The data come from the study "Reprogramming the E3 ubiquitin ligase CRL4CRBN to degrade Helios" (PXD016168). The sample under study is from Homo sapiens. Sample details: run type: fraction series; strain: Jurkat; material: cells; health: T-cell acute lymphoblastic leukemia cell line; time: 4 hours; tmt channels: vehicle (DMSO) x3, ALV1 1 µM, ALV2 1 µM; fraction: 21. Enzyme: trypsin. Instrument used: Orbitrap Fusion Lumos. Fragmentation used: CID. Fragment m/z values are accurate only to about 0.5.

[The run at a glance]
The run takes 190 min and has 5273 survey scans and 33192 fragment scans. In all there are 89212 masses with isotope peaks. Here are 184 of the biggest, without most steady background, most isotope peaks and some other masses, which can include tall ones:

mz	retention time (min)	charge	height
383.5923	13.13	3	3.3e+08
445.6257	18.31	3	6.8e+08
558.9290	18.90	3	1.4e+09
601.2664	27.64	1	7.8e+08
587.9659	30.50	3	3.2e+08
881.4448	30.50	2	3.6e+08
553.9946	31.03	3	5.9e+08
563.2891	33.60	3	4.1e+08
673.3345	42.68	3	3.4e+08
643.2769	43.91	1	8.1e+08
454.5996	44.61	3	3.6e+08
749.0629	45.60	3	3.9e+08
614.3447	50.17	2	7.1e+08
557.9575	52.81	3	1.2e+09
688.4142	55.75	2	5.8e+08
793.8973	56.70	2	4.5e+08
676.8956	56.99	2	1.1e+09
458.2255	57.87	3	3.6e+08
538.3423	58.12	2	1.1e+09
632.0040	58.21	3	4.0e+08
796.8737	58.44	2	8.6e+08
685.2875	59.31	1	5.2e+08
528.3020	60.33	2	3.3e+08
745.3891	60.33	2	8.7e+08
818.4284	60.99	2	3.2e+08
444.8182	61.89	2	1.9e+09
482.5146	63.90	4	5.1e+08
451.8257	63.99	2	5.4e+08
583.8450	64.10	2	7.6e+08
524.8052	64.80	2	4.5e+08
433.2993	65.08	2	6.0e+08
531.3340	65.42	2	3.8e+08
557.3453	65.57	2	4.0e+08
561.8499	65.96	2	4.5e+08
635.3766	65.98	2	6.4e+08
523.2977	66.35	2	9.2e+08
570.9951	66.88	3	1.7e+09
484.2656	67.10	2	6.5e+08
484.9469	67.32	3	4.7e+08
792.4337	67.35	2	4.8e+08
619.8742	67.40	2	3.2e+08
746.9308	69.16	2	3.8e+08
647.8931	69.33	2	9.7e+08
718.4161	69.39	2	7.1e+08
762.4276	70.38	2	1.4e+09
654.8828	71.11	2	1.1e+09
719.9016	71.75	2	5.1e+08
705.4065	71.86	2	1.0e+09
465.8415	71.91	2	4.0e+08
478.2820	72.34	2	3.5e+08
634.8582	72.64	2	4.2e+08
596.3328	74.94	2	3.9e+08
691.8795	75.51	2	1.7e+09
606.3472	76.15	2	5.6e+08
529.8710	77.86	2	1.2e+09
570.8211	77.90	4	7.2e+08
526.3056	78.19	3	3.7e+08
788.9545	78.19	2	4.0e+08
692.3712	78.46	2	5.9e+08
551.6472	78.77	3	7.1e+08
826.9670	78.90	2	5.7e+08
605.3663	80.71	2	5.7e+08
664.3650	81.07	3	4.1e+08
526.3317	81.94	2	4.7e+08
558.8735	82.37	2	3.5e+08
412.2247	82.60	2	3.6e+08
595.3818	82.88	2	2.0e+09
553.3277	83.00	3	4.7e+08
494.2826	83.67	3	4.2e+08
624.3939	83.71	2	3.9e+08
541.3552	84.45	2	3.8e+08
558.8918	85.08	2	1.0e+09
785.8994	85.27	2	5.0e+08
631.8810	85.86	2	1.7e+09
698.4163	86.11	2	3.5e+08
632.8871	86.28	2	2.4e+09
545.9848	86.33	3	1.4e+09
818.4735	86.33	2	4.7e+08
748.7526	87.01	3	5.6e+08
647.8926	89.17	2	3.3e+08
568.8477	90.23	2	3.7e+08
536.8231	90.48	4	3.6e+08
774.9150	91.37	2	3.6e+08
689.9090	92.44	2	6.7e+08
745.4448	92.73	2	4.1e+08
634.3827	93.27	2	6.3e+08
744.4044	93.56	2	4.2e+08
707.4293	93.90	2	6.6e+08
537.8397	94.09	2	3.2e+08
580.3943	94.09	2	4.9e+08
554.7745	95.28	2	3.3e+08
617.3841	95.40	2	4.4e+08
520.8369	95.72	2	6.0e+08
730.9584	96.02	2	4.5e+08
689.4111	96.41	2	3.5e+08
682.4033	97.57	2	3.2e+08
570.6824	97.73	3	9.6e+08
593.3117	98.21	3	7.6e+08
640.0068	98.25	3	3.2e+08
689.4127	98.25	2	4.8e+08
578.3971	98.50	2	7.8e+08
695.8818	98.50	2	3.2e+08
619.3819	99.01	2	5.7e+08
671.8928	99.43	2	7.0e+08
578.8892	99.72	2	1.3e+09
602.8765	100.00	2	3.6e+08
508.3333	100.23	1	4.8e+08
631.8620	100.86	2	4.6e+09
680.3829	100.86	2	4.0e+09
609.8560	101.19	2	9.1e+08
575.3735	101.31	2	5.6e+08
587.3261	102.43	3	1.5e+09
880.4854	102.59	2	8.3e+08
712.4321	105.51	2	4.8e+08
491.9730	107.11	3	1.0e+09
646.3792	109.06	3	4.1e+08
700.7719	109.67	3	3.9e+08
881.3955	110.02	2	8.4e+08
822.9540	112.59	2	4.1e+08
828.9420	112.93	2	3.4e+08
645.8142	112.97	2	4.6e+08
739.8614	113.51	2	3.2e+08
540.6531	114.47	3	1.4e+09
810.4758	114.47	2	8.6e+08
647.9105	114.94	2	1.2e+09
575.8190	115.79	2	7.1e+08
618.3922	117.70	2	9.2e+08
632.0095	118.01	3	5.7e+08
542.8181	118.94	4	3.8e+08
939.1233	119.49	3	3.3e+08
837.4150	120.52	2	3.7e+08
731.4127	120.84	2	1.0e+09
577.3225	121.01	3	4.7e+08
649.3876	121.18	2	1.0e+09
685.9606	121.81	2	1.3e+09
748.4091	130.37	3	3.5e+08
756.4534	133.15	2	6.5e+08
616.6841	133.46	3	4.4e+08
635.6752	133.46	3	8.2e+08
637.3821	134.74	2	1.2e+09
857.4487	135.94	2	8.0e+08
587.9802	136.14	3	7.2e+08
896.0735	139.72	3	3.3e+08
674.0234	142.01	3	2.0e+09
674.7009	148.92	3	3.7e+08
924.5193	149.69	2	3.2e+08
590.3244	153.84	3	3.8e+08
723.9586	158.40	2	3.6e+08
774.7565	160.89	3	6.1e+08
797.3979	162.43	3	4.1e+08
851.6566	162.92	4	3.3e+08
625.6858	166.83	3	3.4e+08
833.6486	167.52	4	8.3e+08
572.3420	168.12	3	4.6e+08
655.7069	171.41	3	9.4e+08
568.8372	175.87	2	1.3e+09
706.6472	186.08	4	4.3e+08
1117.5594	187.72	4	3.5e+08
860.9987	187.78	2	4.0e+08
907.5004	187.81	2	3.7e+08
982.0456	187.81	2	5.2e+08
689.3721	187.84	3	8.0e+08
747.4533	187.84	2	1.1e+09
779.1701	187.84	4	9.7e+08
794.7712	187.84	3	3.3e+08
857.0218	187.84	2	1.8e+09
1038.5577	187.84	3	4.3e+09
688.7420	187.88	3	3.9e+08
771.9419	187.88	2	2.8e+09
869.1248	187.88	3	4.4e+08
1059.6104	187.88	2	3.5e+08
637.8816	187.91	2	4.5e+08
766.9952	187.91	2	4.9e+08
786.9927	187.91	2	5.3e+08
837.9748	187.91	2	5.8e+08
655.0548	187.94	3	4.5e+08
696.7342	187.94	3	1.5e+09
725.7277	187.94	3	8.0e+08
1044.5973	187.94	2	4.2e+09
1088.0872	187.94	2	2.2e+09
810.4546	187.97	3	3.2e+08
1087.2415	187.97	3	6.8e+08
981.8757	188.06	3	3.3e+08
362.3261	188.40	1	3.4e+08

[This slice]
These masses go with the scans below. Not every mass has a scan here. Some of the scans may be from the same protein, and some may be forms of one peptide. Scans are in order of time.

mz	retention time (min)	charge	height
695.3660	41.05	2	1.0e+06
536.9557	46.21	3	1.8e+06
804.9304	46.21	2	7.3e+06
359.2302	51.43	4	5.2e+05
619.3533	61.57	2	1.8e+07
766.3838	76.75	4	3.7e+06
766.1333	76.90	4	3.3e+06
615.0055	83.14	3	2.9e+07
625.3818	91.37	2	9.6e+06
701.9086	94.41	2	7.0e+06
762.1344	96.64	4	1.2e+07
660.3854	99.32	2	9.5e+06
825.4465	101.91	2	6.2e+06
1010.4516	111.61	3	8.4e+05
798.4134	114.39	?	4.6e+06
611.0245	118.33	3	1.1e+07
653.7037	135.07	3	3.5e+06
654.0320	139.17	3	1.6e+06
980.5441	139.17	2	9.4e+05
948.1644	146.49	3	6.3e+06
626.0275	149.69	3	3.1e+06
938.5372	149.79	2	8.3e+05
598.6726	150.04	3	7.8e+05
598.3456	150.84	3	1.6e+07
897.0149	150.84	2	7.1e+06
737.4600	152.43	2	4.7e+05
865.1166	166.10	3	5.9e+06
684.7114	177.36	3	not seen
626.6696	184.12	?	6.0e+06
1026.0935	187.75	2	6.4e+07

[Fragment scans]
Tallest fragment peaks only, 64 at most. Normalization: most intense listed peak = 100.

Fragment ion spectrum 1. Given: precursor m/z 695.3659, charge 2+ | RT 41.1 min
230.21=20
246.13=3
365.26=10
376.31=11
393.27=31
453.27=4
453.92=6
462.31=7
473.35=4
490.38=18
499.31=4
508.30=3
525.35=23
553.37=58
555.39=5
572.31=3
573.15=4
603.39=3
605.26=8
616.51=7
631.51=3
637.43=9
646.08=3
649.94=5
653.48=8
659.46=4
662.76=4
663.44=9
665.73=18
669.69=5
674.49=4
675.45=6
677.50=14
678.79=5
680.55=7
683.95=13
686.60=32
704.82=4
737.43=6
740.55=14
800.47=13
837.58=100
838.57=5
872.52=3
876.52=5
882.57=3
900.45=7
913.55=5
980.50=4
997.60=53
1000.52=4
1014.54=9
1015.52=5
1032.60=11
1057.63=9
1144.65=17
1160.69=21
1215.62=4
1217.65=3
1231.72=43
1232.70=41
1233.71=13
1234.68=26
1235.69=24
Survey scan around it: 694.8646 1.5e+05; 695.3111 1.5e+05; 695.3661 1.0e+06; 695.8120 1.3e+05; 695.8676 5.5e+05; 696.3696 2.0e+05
Ions assigned:
mz,ion
365.26,a1+
376.31,y1+
393.27,b1+
473.35,y2-NH3+
490.38,y2+
499.31,y6++
525.35,a2+
553.37,b2+
653.48,y3+
686.60,prec-H2O++
737.43,b4+
740.55,y4+
837.58,y5+
838.57,y5+ iso1
872.52,a5+
882.57,b5-H2O+
900.45,b5+
980.50,y6-NH3+
997.60,y6+
1014.54,b6+
1015.52,b6+ iso1
Ranked matches:
  [TMT6plex]-YC[Carbamidomethyl]PSYNK[TMT6plex]: secure
Source protein: Abasic site processing protein HMCES (HMCES, Q96FZ2)

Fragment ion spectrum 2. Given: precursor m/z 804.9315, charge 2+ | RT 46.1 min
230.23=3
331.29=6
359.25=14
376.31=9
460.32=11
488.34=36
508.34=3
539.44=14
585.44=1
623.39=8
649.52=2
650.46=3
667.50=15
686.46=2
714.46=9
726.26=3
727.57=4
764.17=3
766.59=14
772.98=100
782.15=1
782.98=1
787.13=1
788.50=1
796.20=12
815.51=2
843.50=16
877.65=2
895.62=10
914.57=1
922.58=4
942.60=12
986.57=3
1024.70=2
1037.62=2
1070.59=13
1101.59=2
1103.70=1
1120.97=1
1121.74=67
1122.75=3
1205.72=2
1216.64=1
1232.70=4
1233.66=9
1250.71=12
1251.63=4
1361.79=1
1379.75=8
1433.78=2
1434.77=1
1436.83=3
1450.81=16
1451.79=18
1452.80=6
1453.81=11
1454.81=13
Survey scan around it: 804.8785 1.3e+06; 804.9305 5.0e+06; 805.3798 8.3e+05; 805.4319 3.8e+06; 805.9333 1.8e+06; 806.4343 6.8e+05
Ions assigned:
mz,ion
331.29,a1+
359.25,b1+
376.31,y1+
460.32,a2+
488.34,b2+
539.44,y2+
585.44,b3+
649.52,y3-H2O+
650.46,y3-NH3+
667.50,y3+
714.46,b4+
766.59,y4+
796.20,prec-H2O++
815.51,a5+
843.50,b5+
895.62,y5+
942.60,b6+
1024.70,y6+
1070.59,b7+
1103.70,y7-H2O+
1121.74,y7+
1122.75,y7+ iso1
1216.64,b8-NH3+
1232.70,y8-H2O+
1233.66,b8+
1250.71,y8+
1251.63,y8+ iso1
Ranked matches:
  [TMT6plex]-EEPEEVQYK[TMT6plex]: secure
Source protein: Focadhesin (FOCAD, Q5VW36)

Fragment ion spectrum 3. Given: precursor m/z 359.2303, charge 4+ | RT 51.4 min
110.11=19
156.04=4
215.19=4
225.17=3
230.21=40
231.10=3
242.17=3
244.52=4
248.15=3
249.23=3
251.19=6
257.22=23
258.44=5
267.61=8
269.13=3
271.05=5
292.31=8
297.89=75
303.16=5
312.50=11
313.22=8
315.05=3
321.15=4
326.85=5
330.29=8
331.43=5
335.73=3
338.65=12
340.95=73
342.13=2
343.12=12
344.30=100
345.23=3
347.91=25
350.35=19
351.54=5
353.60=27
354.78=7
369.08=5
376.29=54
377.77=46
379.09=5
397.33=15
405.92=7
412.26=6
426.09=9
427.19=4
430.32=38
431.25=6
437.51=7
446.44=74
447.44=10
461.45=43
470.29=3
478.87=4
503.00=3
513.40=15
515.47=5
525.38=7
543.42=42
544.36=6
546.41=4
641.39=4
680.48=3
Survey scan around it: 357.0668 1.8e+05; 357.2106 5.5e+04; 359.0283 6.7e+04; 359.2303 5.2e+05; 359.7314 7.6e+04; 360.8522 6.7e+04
Ions assigned:
mz,ion
110.11,imm H
257.22,y2++
297.89,y5+++
340.95,b4++
353.60,b7+++
376.29,y1+
377.77,y4++
397.33,b5++
430.32,b2+
431.25,b2+ iso1
446.44,y5++
461.45,b6++
513.40,y2+
515.47,a3+
525.38,b3-H2O+
543.42,b3+
544.36,b3+ iso1
546.41,y7++
641.39,y3+
680.48,b4+
Ranked matches:
  [TMT6plex]-LSIHLQHK[TMT6plex]: secure
Source protein: Condensin-2 complex subunit G2 (NCAPG2, Q86XI2)

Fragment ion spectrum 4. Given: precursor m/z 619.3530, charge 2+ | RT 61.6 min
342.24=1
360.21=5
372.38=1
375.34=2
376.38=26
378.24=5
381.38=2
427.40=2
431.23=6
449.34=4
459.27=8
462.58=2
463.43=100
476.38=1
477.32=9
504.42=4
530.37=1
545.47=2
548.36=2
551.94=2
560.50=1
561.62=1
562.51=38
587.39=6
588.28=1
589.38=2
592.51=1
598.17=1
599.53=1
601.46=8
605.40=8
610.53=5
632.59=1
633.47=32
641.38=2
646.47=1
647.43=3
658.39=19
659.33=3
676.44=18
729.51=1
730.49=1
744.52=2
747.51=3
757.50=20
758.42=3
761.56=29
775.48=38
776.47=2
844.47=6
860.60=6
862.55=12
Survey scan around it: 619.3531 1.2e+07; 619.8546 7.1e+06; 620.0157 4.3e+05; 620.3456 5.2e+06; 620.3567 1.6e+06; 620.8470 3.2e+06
Ions assigned:
mz,ion
360.21,b3-H2O+
376.38,y1+
378.24,b3+
449.34,a4+
459.27,b4-H2O+
463.43,y2+
477.32,b4+
504.42,y7++
545.47,y3-NH3+
562.51,y3+
587.39,b5-H2O+
605.40,b5+
610.53,prec-H2O++
633.47,y4+
658.39,b6-H2O+
676.44,b6+
744.52,y5-NH3+
747.51,a7+
757.50,b7-H2O+
761.56,y5+
775.48,b7+
776.47,b7+ iso1
844.47,b8-H2O+
860.60,y6+
862.55,b8+
Ranked matches:
  ETFVQAVSK[TMT6plex]: secure
Source protein: Condensin-2 complex subunit G2 (NCAPG2, Q86XI2)

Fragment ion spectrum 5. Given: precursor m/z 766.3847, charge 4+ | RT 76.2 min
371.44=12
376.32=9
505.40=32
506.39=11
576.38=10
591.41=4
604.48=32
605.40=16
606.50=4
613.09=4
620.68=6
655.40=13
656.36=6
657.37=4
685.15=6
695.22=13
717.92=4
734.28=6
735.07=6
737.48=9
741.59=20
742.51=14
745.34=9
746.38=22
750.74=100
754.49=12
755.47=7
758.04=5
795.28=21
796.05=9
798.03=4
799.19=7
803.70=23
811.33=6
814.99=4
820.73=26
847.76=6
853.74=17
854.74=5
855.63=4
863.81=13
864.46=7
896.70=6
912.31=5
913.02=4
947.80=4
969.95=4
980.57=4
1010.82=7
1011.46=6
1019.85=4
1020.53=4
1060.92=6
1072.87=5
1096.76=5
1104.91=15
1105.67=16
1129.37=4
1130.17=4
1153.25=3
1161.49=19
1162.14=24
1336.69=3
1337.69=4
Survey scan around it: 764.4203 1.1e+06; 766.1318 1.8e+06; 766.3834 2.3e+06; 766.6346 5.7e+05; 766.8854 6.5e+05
Ions assigned:
mz,ion
371.44,y4++
376.32,y1+
505.40,y2+
506.39,y2+ iso1
576.38,y14+++
604.48,y3+
605.40,y3+ iso1
655.40,b3+
656.36,b3+ iso1
685.15,y11++
737.48,b10++
741.59,y4+
754.49,b4+
755.47,b4+ iso1
795.28,y13++
863.81,y14++
980.57,b6+
1104.91,b18++
1161.49,b19++
1336.69,b9+
Ranked matches:
  [TMT6plex]-YM[Oxidation]DVPENNQHGYEAGSVALHVEK[TMT6plex] isolated at M+1: uncertain
  [TMT6plex]-YM[Oxidation]DVPENN[Deamidated]QHGYEAGSVALHVEK[TMT6plex]: outside chance
  [TMT6plex]-YM[Oxidation]DVPEN[Deamidated]NQHGYEAGSVALHVEK[TMT6plex]: outside chance
Source protein: Dipeptidyl peptidase 9 (DPP9, Q86TI2)

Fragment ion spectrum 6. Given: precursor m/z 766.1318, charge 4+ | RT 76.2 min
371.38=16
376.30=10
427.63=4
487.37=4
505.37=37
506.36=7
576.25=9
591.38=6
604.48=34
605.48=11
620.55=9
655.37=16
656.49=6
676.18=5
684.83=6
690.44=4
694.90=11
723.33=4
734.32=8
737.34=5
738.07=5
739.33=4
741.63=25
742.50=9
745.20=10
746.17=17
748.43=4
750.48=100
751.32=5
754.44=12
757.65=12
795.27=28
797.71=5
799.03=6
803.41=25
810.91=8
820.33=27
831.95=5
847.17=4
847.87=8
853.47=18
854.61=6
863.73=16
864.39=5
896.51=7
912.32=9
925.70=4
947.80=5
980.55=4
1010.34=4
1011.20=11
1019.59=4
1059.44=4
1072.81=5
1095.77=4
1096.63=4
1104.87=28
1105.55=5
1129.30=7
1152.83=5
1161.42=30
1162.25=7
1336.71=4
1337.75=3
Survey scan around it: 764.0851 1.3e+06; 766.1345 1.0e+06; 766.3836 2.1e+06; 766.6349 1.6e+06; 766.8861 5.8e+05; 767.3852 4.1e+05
Ions assigned:
mz,ion
371.38,y4++
376.30,y1+
487.37,y2-H2O+
505.37,y2+
506.36,y2+ iso1
576.25,y14+++
604.48,y3+
605.48,y3+ iso1
620.55,y10++
655.37,b3+
656.49,b3+ iso1
694.90,y17+++
741.63,y4+
742.50,y4+ iso1
754.44,b4+
757.65,y12-H2O++ or b11-NH3++
795.27,y13++
803.41,y20+++
820.33,b20+++
853.47,b21+++
863.73,y14++
912.32,b13++
925.70,y6+
980.55,b6+
1019.59,b16++
1104.87,b18++
1161.42,b19++
1336.71,b9+
1337.75,b9+ iso1
Ranked matches:
  [TMT6plex]-YM[Oxidation]DVPENNQHGYEAGSVALHVEK[TMT6plex]: secure
Source protein: Dipeptidyl peptidase 9 (DPP9, Q86TI2)

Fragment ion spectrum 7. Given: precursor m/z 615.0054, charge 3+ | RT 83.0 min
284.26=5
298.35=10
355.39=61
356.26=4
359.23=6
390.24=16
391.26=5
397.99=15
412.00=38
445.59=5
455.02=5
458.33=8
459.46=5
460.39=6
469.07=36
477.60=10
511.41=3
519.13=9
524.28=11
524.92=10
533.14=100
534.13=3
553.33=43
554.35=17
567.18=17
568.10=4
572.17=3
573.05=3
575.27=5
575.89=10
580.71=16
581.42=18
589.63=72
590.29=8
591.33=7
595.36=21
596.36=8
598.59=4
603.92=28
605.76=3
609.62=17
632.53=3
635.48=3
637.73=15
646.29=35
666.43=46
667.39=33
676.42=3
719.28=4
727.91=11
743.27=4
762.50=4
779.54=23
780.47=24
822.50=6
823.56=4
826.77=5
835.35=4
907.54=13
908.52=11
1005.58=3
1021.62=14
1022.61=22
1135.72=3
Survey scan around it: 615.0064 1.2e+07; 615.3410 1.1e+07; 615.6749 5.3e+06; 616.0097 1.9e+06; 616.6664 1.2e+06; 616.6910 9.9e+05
Ions assigned:
mz,ion
298.35,b3++
355.39,b4++
359.23,b1+
390.24,y3+
391.26,y3+ iso1
412.00,b5++
458.33,b2+
469.07,b6++
511.41,y8++
524.28,b7-NH3++ or b7-H2O++
533.14,b7++
553.33,y4+
554.35,y4+ iso1
589.63,b8++
595.36,b3+
596.36,b3+ iso1
646.29,b9++
666.43,y5+
779.54,y6+
822.50,b5+
823.56,b5+ iso1
907.54,y7+
1021.62,y8+
Ranked matches:
  [TMT6plex]-EVHNLNQLLYSQR: secure
Source protein: Centrosomal protein of 55 kDa (CEP55, Q53EZ4)

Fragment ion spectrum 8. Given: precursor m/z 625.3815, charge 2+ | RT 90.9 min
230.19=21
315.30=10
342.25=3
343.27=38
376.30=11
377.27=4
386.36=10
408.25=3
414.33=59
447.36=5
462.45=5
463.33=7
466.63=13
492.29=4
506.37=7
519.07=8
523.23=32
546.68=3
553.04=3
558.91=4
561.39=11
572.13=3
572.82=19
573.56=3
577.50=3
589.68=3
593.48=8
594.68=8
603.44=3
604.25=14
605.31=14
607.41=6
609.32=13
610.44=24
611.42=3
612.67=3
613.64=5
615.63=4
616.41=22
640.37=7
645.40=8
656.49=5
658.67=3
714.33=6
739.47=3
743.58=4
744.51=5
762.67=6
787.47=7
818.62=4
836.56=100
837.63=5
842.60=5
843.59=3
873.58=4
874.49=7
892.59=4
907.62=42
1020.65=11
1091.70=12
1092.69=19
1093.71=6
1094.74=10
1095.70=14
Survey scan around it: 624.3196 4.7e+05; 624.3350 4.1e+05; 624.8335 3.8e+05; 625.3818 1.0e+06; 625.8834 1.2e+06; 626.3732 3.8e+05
Ions assigned:
mz,ion
315.30,a1+
343.27,b1+
376.30,y1+
386.36,a2+
414.33,b2+
463.33,y2+
593.48,y3-NH3+
610.44,y3+
611.42,y3+ iso1
616.41,prec-H2O++
640.37,b4+
739.47,y4+
787.47,b5+
836.56,y5+
837.63,y5+ iso1
874.49,b6+
907.62,y6+
Ranked matches:
  [TMT6plex]-LAPEFSK[TMT6plex]: secure
Source protein: Male-specific lethal 1 homolog (MSL1, Q68DK7)

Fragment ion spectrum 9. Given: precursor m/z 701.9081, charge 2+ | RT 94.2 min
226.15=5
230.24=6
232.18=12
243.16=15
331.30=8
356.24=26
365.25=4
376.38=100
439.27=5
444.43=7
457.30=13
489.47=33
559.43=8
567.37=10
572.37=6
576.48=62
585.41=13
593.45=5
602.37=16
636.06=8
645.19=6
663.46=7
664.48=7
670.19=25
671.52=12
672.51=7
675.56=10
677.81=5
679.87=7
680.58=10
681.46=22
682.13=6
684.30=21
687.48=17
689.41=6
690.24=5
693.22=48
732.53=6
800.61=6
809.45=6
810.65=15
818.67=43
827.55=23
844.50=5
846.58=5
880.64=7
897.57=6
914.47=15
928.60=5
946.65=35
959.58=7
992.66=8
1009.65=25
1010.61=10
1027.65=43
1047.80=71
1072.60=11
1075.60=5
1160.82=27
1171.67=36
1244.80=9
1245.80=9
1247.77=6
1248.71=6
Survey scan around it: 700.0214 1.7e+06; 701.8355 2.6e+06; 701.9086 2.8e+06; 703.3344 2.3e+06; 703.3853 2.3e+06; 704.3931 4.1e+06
Ions assigned:
mz,ion
226.15,b2-NH3+
243.16,b2+
356.24,b3+
376.38,y1+
439.27,b4-H2O+
457.30,b4+
489.47,y2+
559.43,y3-NH3+
567.37,b5-H2O+
576.48,y3+
585.41,b5+
636.06,y9-H2O++
645.19,y9++
681.46,b6-NH3+
687.48,y4-H2O+
693.22,prec-H2O++
800.61,y5-H2O+
809.45,b7-H2O+
818.67,y5+
827.55,b7+
897.57,b8-NH3+
914.47,b8+
928.60,y6-H2O+
946.65,y6+
1009.65,b9-H2O+
1027.65,b9+
1047.80,y7+
1160.82,y8+
Ranked matches:
  NQITQLESLK[TMT6plex]: secure
Source protein: Centrosomal protein of 55 kDa (CEP55, Q53EZ4)

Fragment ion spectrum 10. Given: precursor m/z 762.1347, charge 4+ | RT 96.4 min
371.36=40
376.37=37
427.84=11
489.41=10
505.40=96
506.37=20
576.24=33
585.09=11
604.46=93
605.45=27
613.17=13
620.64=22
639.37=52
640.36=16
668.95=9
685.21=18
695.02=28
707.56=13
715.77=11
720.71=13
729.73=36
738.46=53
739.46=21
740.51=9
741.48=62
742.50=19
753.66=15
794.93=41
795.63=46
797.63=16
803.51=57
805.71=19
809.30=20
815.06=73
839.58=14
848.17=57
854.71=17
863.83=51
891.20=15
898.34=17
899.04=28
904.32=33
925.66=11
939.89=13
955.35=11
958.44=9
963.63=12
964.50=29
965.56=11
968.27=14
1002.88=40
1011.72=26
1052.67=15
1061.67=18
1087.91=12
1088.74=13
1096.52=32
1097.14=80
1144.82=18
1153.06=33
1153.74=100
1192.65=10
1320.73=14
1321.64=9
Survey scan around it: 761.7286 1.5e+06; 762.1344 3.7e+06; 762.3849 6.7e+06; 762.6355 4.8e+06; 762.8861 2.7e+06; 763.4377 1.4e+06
Against scan 6, this peptide measures about 15.99 Da lighter. Recurring here: scan 6's y4++, y6+, y10++, y13++, y14++, y14+++, y17+++ and y20+++. Moved by the same mass, divided by the ion's charge: that scan's b3+ to 639.37, b4+ to 738.46, b6+ to 964.50, b9+ to 1320.73, b13++ to 904.32.
Ions assigned:
mz,ion
371.36,y4++
376.37,y1+
427.84,y5++
505.40,y2+
576.24,y14+++
585.09,y9++
604.46,y3+
605.45,y3+ iso1
620.64,y10++
639.37,b3+
640.36,b3+ iso1
685.21,y11++
695.02,y17+++
729.73,b10++
738.46,b4+
739.46,b4+ iso1
741.48,y4+
742.50,y4+ iso1
794.93,y13++
803.51,y20+++
815.06,b20+++
839.58,b12++
848.17,b21+++
854.71,y5+ or y14-H2O++
863.83,y14++
904.32,b13++
925.66,y6+
964.50,b6+
965.56,b6+ iso1
968.27,b15++
1011.72,b16++
1096.52,b18++
1153.06,b19++
1192.65,b8+
1320.73,b9+
1321.64,b9+ iso1
Ranked matches:
  [TMT6plex]-YMDVPENNQHGYEAGSVALHVEK[TMT6plex]: secure
Source protein: Dipeptidyl peptidase 9 (DPP9, Q86TI2)

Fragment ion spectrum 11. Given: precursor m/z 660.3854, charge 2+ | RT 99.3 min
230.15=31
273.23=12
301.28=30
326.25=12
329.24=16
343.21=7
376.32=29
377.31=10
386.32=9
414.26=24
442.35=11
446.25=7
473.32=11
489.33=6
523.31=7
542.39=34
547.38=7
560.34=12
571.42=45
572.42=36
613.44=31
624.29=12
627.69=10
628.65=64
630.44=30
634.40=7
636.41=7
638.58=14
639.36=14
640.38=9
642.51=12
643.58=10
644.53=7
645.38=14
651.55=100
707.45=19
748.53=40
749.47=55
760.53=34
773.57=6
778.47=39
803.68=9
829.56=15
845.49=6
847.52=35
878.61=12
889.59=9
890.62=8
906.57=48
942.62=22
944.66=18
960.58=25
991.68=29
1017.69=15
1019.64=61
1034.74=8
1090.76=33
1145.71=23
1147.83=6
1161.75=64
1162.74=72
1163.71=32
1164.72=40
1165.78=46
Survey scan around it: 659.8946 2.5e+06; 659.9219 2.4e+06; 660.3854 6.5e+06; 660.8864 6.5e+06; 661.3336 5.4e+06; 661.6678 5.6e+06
Ions assigned:
mz,ion
273.23,a1+
301.28,b1+
343.21,y3-NH3+
386.32,a2+
414.26,b2+
473.32,y4+
542.39,b3+
560.34,y5+
613.44,b4+
651.55,prec-H2O++
707.45,y6+
760.53,b5+
778.47,y7+
829.56,b6-H2O+
847.52,b6+
889.59,y8-NH3+
906.57,y8+
942.62,b7-H2O+
960.58,b7+
1017.69,b8+
1019.64,y9+
1145.71,b9+
Ranked matches:
  [TMT6plex]-ALQAFSLGQR: secure
Source protein: Proline-, glutamic acid- and leucine-rich protein 1 (PELP1, Q8IZL8)

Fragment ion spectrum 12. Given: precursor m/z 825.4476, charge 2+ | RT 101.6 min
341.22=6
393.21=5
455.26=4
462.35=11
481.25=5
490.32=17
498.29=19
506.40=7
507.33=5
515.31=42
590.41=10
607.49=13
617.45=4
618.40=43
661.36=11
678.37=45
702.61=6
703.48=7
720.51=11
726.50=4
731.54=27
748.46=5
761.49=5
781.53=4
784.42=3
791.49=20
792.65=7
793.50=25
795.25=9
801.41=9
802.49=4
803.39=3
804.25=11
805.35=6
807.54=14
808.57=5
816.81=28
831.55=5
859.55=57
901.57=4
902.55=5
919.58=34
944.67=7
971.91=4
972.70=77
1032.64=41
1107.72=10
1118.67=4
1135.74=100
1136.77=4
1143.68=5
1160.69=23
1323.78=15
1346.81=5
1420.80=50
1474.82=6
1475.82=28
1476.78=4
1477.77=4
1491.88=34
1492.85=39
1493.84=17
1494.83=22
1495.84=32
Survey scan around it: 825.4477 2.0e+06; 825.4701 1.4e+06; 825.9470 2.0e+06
Ions assigned:
mz,ion
462.35,a2+
490.32,b2+
498.29,y4-NH3+
515.31,y4+
590.41,a3+
618.40,b3+
661.36,y5-NH3+
678.37,y5+
703.48,a4+
731.54,b4+
791.49,y6+
792.65,y6+ iso1
816.81,prec-H2O++
831.55,a5+
859.55,b5+
901.57,y7-H2O+
902.55,y7-NH3+
919.58,y7+
944.67,a6+
972.70,b6+
1032.64,y8+
1107.72,a7+
1118.67,b7-NH3+
1135.74,b7+
1136.77,b7+ iso1
1143.68,y9-NH3+
1160.69,y9+
1323.78,y10+
1346.81,b9+
1475.82,b10+
1476.78,b10+ iso1
Ranked matches:
  [TMT6plex]-PYQLQIYPNER: secure
Source protein: Dipeptidyl peptidase 9 (DPP9, Q86TI2)

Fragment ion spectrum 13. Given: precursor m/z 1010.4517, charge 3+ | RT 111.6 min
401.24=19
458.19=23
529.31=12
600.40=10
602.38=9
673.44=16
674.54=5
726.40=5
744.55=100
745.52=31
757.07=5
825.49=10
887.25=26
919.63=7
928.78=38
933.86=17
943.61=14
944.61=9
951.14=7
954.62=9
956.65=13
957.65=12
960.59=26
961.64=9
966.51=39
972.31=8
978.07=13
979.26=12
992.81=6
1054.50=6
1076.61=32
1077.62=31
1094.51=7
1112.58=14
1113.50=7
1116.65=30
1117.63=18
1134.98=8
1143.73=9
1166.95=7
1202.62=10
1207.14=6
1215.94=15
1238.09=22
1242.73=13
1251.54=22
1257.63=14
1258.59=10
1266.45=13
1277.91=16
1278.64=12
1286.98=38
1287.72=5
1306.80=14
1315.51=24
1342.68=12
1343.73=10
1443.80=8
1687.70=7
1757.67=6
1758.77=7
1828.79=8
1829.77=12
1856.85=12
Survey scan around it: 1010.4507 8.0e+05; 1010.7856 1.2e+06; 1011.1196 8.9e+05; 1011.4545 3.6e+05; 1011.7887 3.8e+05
Ions assigned:
mz,ion
401.24,y4+
458.19,y5+
529.31,y6+
600.40,y7+
602.38,b4+
673.44,b5+
674.54,b5+ iso1
726.40,b6-H2O+
744.55,b6+
745.52,b6+ iso1
825.49,y10+
887.25,b15++
928.78,b16-H3PO4++
956.65,b8+
1076.61,y13+
1116.65,b9+
1117.63,b9+ iso1
1166.95,b22-H3PO4++
1215.94,b22++
1251.54,b23++
1257.63,y14+
1258.59,y14+ iso1
1266.45,b25-H3PO4++
1277.91,b24-H2O++
1286.98,b24++
1287.72,y15-H3PO4+
1315.51,b25++
1342.68,b11+
1343.73,b11+ iso1
1443.80,b12+
1687.70,y18+
Ranked matches:
  [TMT6plex]-VSADAAPDC[Carbamidomethyl]PETSNQT[Phospho]PPGPGAAAGPGID: uncertain
  [TMT6plex]-VSADAAPDC[Carbamidomethyl]PETS[Phospho]NQTPPGPGAAAGPGID: outside chance
Source protein: tRNA (guanine(26)-N(2))-dimethyltransferase (TRMT1, Q9NXH9)

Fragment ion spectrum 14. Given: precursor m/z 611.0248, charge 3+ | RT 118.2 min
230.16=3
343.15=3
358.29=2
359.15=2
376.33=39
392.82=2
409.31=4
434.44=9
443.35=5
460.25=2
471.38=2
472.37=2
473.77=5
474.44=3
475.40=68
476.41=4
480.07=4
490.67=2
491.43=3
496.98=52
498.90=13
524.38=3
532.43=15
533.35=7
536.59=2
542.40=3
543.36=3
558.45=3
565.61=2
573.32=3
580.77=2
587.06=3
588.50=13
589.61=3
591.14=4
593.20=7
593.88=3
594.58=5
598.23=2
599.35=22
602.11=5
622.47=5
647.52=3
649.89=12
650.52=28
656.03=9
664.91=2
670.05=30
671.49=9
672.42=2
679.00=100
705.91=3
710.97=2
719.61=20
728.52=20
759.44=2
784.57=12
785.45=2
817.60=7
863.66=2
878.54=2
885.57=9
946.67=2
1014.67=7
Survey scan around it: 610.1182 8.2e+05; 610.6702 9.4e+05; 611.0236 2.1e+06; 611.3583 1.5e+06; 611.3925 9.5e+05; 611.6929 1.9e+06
Ions assigned:
mz,ion
376.33,y1+
409.31,y5++
434.44,b6-H2O++
443.35,b6++
473.77,y6++
475.40,y2+
476.41,y2+ iso1
498.90,b7-H2O++
524.38,y7++
543.36,b3+
588.50,y3+
589.61,y3+ iso1
622.47,b9++
670.05,b10-H2O++
671.49,b4+
672.42,b4+ iso1
679.00,b10++
719.61,b11-H2O++
728.52,b11++
784.57,b5+
785.45,b5+ iso1
817.60,y5+
885.57,b6+
946.67,y6+
1014.67,b7+
Ranked matches:
  [TMT6plex]-LEAQLTEN[Deamidated]NIVK[TMT6plex]: favoured
  [TMT6plex]-LEAQLTENN[Deamidated]IVK[TMT6plex]: outside chance
Source protein: Prefoldin subunit 6 (PFDN6, O15212)

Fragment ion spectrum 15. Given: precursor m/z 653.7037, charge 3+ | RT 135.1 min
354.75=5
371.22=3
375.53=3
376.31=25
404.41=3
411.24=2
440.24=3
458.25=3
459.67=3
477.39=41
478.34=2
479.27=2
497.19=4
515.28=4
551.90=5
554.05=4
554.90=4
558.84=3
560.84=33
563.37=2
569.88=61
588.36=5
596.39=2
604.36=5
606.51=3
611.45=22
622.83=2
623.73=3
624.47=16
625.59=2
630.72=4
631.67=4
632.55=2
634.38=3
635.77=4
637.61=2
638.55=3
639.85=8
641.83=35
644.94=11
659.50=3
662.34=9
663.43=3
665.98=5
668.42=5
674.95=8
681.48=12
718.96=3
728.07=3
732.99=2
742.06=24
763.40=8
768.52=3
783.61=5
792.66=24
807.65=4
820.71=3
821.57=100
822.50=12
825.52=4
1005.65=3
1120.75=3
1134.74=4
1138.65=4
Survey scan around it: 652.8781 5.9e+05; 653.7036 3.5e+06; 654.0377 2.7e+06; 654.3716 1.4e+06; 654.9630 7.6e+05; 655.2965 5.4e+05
Ions assigned:
mz,ion
376.31,y1+
477.39,y2+
478.34,y2+ iso1
560.84,y9-H2O++
569.88,y9++
596.39,b10++
611.45,b4+
624.47,y3+
625.59,y3+ iso1
668.42,b12++
674.95,y11++
681.48,y4+
742.06,b13++
768.52,y5+
792.66,b14++
821.57,b6+
822.50,b6+ iso1
825.52,y6+
1005.65,b8+
1134.74,b9+
1138.65,y9+
Ranked matches:
  [TMT6plex]-NGPLPIPSEGSGFTK[TMT6plex]: secure
Source protein: Proteasome adapter and scaffold protein ECM29 (ECPAS, Q5VYK3)

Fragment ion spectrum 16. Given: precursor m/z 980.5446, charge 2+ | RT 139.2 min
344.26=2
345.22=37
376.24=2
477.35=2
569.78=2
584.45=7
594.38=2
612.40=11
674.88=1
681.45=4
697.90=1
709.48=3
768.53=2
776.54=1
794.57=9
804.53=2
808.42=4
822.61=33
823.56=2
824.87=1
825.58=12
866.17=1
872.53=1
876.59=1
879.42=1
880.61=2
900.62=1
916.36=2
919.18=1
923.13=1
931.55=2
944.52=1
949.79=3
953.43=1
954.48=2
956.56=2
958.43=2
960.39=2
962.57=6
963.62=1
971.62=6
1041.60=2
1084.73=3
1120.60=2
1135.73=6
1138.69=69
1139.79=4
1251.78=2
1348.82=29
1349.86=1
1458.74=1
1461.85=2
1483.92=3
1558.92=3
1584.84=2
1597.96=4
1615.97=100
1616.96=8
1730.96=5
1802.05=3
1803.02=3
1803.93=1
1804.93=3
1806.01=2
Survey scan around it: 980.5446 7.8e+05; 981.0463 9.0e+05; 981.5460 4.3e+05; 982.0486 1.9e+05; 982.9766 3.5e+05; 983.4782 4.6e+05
Against scan 15, this peptide measures about 0.99 Da heavier. The peaks in common include that scan's y1+, y2+, y5+, y6+ and y9+.
Ions assigned:
mz,ion
345.22,b1+
376.24,y1+
477.35,y2+
584.45,a4+
594.38,b4-H2O+
612.40,b4+
709.48,b5+
768.53,y5+
794.57,a6+
804.53,b6-H2O+
822.61,b6+
823.56,b6+ iso1
825.58,y6+
971.62,prec-H2O++
1041.60,y8+
1120.60,y9-H2O+
1135.73,b9+
1138.69,y9+
1139.79,y9+ iso1
1348.82,y11+
1349.86,y11+ iso1
1461.85,y12+
1483.92,b13+
1558.92,y13+
1584.84,b14+
1597.96,y14-H2O+
1615.97,y14+
1616.96,y14+ iso1
Ranked matches:
  [TMT6plex]-N[Deamidated]GPLPIPSEGSGFTK[TMT6plex]: probable
Source protein: Proteasome adapter and scaffold protein ECM29 (ECPAS, Q5VYK3)

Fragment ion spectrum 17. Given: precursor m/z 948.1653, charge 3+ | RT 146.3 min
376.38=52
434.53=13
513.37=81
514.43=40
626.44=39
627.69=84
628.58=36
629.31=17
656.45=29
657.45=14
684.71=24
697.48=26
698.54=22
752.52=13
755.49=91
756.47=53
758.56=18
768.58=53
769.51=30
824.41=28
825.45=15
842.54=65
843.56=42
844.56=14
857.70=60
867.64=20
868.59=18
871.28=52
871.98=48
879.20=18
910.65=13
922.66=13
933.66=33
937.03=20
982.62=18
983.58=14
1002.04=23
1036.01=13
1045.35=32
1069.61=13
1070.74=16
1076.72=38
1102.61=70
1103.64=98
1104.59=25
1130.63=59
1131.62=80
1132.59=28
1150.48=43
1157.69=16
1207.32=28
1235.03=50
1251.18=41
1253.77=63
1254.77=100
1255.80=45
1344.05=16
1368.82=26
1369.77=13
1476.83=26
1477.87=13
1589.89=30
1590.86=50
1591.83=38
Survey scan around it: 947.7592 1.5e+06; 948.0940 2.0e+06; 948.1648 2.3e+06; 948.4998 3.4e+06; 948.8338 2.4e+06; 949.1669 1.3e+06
Ions assigned: -
Ranked matches: no peptide assigned

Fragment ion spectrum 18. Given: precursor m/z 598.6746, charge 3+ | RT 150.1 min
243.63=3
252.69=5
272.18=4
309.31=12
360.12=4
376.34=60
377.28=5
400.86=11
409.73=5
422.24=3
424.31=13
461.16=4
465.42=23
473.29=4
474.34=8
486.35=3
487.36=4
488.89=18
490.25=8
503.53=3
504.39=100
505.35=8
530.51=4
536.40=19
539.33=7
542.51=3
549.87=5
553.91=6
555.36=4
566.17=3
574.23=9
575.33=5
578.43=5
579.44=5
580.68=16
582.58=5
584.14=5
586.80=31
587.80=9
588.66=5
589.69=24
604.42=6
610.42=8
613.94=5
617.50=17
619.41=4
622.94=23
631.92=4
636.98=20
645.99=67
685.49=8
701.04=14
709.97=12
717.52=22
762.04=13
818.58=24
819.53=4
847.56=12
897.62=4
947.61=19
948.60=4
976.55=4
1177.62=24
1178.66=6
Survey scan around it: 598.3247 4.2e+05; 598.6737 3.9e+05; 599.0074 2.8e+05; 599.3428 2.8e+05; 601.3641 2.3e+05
Ions assigned:
mz,ion
252.69,y2++
309.31,y3++
376.34,y1+
400.86,b5-H2O++
409.73,b5++
424.31,y5++
465.42,b6-H2O++
474.34,b6++
486.35,y2-H2O+
487.36,y2-NH3+
488.89,y6++
490.25,b2+
504.39,y2+
505.35,y2+ iso1
539.33,y7++
586.80,y8-H2O++
589.69,b8++
604.42,b3+
617.50,y3+
636.98,b9-H2O++
645.99,b9++
717.52,b4+
818.58,b5+
819.53,b5+ iso1
847.56,y5+
947.61,b6+
948.60,b6+ iso1
976.55,y6+
1177.62,b8+
1178.66,b8+ iso1
Ranked matches:
  [TMT6plex]-FLNLTEN[Deamidated]DIQK[TMT6plex]: probable
Source protein: Lymphocyte cytosolic protein 2 (LCP2, Q13094)

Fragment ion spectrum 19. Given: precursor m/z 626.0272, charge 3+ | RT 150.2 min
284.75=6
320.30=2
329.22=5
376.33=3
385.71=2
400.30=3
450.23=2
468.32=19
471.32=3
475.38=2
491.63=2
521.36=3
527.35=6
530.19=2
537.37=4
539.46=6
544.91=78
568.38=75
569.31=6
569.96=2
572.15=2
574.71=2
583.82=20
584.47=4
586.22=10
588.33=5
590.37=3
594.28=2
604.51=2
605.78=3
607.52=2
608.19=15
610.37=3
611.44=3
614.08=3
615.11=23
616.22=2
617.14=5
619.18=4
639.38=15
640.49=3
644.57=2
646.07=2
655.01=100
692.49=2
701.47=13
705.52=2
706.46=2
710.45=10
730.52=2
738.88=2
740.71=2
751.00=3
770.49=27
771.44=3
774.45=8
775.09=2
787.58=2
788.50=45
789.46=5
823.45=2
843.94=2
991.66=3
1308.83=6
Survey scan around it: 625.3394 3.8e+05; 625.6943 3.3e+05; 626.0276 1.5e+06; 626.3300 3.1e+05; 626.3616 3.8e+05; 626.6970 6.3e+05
Ions assigned:
mz,ion
284.75,y6++
320.30,y7++
329.22,y3+
400.30,y4+
471.32,y5+
527.35,b8++
544.91,y12++
568.38,y6+
569.31,y6+ iso1
583.82,b9++
610.37,b10-H2O++
639.38,y7+
640.49,y7+ iso1
655.01,b11++
701.47,b4+
710.45,y8+
770.49,b5-H2O+
774.45,b14++
788.50,b5+
789.46,b5+ iso1
823.45,y9+
991.66,y11+
1308.83,b11+
Ranked matches:
  [TMT6plex]-MVQLSPPALAAPAAPGR: secure
Source protein: T-cell acute lymphocytic leukemia protein 1 (TAL1, P17542)

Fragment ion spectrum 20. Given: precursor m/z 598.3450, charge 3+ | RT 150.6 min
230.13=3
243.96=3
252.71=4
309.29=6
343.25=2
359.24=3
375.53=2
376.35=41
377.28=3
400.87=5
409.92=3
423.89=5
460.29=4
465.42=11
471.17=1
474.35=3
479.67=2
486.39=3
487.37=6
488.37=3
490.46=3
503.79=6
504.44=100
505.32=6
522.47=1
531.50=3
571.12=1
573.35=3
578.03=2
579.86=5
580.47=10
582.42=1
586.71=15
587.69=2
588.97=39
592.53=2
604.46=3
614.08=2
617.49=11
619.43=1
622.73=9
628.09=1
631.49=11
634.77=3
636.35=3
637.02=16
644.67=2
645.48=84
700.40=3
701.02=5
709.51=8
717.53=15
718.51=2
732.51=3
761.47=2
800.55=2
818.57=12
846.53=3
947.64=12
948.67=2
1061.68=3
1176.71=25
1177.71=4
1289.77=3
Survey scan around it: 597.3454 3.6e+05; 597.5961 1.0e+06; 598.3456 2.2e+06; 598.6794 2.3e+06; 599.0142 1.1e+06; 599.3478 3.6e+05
Relative to scan 18, this peptide measures about 0.99 Da lighter. The peaks in common include scan 18's b6+, b6++, y1+, y2+, y2++, y3+, y3++ and y5++.
Ions assigned:
mz,ion
252.71,y2++
309.29,y3++
376.35,y1+
400.87,b5-H2O++
409.92,b5++
423.89,y5++
465.42,b6-H2O++
474.35,b6++
486.39,y2-H2O+
487.37,y2-NH3+
490.46,b2+
504.44,y2+
505.32,y2+ iso1
531.50,b7++
579.86,b8-H2O++
586.71,y8-H2O++ or y8-NH3++
588.97,b8++
604.46,b3+
617.49,y3+
645.48,b9++
717.53,b4+
718.51,b4+ iso1
732.51,y4+
818.57,b5+
846.53,y5+
947.64,b6+
948.67,b6+ iso1
1061.68,b7+
1176.71,b8+
1177.71,b8+ iso1
1289.77,b9+
Ranked matches:
  [TMT6plex]-FLNLTENDIQK[TMT6plex]: secure
Source protein: Lymphocyte cytosolic protein 2 (LCP2, Q13094)

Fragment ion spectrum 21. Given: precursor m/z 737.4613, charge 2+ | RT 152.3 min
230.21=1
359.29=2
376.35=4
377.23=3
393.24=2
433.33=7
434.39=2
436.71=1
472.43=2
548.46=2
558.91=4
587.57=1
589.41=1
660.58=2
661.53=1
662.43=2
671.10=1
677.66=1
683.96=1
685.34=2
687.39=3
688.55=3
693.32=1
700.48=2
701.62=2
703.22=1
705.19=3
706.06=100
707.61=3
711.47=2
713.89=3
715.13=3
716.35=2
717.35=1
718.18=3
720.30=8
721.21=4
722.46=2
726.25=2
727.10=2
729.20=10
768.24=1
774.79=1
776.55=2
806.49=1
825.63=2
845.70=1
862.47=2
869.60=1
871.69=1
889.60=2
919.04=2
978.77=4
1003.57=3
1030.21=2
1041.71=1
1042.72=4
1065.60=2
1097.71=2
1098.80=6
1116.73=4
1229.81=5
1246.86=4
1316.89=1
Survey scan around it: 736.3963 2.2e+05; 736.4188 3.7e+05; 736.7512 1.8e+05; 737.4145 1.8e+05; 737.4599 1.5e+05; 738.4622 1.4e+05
Ions assigned:
mz,ion
359.29,y1-NH3+
376.35,y1+
377.23,b1+
433.33,y2+
434.39,y2+ iso1
700.48,b4+
1041.71,b7+
1097.71,y8+
1098.80,b8+
Ranked matches:
  [TMT6plex]-M[Oxidation]PLLLIDGK[TMT6plex]: probable
Source protein: Lymphocyte cytosolic protein 2 (LCP2, Q13094)

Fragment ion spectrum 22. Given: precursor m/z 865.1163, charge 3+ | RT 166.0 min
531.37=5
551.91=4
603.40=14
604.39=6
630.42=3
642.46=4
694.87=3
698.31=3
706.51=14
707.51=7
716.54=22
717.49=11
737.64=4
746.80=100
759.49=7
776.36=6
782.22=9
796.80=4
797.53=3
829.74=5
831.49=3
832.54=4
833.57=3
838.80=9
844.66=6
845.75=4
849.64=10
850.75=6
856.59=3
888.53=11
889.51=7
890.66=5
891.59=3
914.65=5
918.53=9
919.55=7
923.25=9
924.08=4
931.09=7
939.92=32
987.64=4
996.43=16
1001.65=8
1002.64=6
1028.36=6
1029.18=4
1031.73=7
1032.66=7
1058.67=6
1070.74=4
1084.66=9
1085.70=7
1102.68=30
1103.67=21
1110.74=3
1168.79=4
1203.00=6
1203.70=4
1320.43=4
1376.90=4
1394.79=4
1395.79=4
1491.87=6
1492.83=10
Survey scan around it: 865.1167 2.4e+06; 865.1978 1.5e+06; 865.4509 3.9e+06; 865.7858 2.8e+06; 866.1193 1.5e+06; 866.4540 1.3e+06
Ions assigned:
mz,ion
531.37,b3+
603.40,y5+
604.39,y5+ iso1
630.42,b4+
716.54,y6+
717.49,y6+ iso1
746.80,y13++
759.49,b5+
782.22,b12++
831.49,y7+
838.80,b13++
888.53,b6+
889.51,b6+ iso1
918.53,y8+
919.55,y8+ iso1
939.92,b15++
996.43,b16++
1001.65,b7+
1002.64,b7+ iso1
1031.73,y9+
1084.66,b8-H2O+
1085.70,b8-H2O+ iso1
1102.68,b8+
1103.67,b8+ iso1
1168.79,y10+
1394.79,y12+
1395.79,y12+ iso1
1491.87,y13+
Ranked matches:
  [TMT6plex]-VSDVEELTPPEHLSDLPPFSR: secure
Source protein: Condensin-2 complex subunit G2 (NCAPG2, Q86XI2)

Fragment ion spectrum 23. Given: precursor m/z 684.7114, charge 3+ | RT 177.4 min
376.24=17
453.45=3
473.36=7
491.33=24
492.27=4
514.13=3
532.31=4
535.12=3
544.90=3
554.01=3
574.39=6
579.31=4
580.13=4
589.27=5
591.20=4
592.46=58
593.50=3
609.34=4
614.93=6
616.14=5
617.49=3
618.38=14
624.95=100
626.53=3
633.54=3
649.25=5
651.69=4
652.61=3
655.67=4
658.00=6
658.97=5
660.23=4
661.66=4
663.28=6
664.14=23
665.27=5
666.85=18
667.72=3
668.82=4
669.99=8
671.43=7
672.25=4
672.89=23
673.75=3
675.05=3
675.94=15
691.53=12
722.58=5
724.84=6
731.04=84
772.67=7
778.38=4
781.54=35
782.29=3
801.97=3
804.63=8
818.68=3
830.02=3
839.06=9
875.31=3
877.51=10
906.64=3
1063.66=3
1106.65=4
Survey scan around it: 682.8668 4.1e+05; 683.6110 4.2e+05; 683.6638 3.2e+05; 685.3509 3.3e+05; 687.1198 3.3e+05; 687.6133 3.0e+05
Ions assigned:
mz,ion
376.24,y1+
473.36,y2-H2O+
491.33,y2+
492.27,y2+ iso1
532.31,b7++
574.39,y3-H2O+
592.46,y3+
593.50,y3+ iso1
624.95,b9++
691.53,y4+
731.04,b11++
781.54,b12++
804.63,y5+
839.06,b13++ or y13-H2O++
877.51,b6+
1063.66,b7+
Ranked matches:
  [TMT6plex]-QAM[Oxidation]TSIWNALVTDK[TMT6plex]: secure
Source protein: Proteasome adapter and scaffold protein ECM29 (ECPAS, Q5VYK3)

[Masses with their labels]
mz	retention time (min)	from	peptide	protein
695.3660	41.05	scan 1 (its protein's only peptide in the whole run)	[TMT6plex]-YC[Carbamidomethyl]PSYNK[TMT6plex]	HMCES (rests on one peptide)
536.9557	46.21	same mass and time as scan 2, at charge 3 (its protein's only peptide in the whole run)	[TMT6plex]-EEPEEVQYK[TMT6plex]	FOCAD (rests on one peptide)
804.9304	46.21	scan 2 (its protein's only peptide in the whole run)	[TMT6plex]-EEPEEVQYK[TMT6plex]	FOCAD (rests on one peptide)
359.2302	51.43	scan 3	[TMT6plex]-LSIHLQHK[TMT6plex]	NCAPG2
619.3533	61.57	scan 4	ETFVQAVSK[TMT6plex]	NCAPG2
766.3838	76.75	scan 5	[TMT6plex]-YM[Oxidation]DVPENNQHGYEAGSVALHVEK[TMT6plex] isolated at M+1 (uncertain)	DPP9
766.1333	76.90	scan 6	[TMT6plex]-YM[Oxidation]DVPENNQHGYEAGSVALHVEK[TMT6plex]	DPP9
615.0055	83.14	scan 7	[TMT6plex]-EVHNLNQLLYSQR	CEP55
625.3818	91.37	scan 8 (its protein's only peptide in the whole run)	[TMT6plex]-LAPEFSK[TMT6plex]	MSL1 (rests on one peptide)
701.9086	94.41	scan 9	NQITQLESLK[TMT6plex]	CEP55
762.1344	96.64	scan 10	[TMT6plex]-YMDVPENNQHGYEAGSVALHVEK[TMT6plex]	DPP9
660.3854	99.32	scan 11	[TMT6plex]-ALQAFSLGQR	PELP1
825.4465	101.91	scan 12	[TMT6plex]-PYQLQIYPNER	DPP9
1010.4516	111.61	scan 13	[TMT6plex]-VSADAAPDC[Carbamidomethyl]PETSNQT[Phospho]PPGPGAAAGPGID (site uncertain)	TRMT1
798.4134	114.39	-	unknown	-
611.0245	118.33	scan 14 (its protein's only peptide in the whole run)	[TMT6plex]-LEAQLTEN[Deamidated]NIVK[TMT6plex] (site uncertain)	PFDN6 (rests on one peptide)
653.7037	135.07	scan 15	[TMT6plex]-NGPLPIPSEGSGFTK[TMT6plex]	ECPAS
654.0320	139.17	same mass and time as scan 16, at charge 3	[TMT6plex]-N[Deamidated]GPLPIPSEGSGFTK[TMT6plex]	ECPAS
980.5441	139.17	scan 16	[TMT6plex]-N[Deamidated]GPLPIPSEGSGFTK[TMT6plex]	ECPAS
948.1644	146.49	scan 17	unknown	-
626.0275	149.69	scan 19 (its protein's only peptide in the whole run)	[TMT6plex]-MVQLSPPALAAPAAPGR	TAL1 (rests on one peptide)
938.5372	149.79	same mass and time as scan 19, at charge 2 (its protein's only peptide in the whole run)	[TMT6plex]-MVQLSPPALAAPAAPGR	TAL1 (rests on one peptide)
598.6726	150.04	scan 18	[TMT6plex]-FLNLTEN[Deamidated]DIQK[TMT6plex]	LCP2
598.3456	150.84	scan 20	[TMT6plex]-FLNLTENDIQK[TMT6plex]	LCP2
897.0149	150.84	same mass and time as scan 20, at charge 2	[TMT6plex]-FLNLTENDIQK[TMT6plex]	LCP2
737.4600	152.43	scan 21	[TMT6plex]-M[Oxidation]PLLLIDGK[TMT6plex]	LCP2
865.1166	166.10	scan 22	[TMT6plex]-VSDVEELTPPEHLSDLPPFSR	NCAPG2
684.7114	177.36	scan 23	[TMT6plex]-QAM[Oxidation]TSIWNALVTDK[TMT6plex]	ECPAS
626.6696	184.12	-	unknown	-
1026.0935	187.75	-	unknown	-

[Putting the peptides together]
- Scans 3, 4 and 22: 3 peptides of Condensin-2 complex subunit G2 (NCAPG2, Q86XI2). These scans cover residues 5-13, 828-835 and 1026-1046 of its 1143 residues.
- Scans 5, 6, 10 and 12: 2 peptides of Dipeptidyl peptidase 9 (DPP9, Q86TI2). These scans cover residues 770-792 and 829-839 of its 863 residues.
- Scans 7 and 9: 2 peptides of Centrosomal protein of 55 kDa (CEP55, Q53EZ4). These scans cover residues 275-287 and 389-398 of its 464 residues.
- Scans 15, 16 and 23: 2 peptides of Proteasome adapter and scaffold protein ECM29 (ECPAS, Q5VYK3). These scans cover residues 823-837 and 1140-1153 of its 1845 residues.
- Scans 18, 20 and 21: 2 peptides of Lymphocyte cytosolic protein 2 (LCP2, Q13094). These scans cover residues 46-56 and 508-516 of its 533 residues.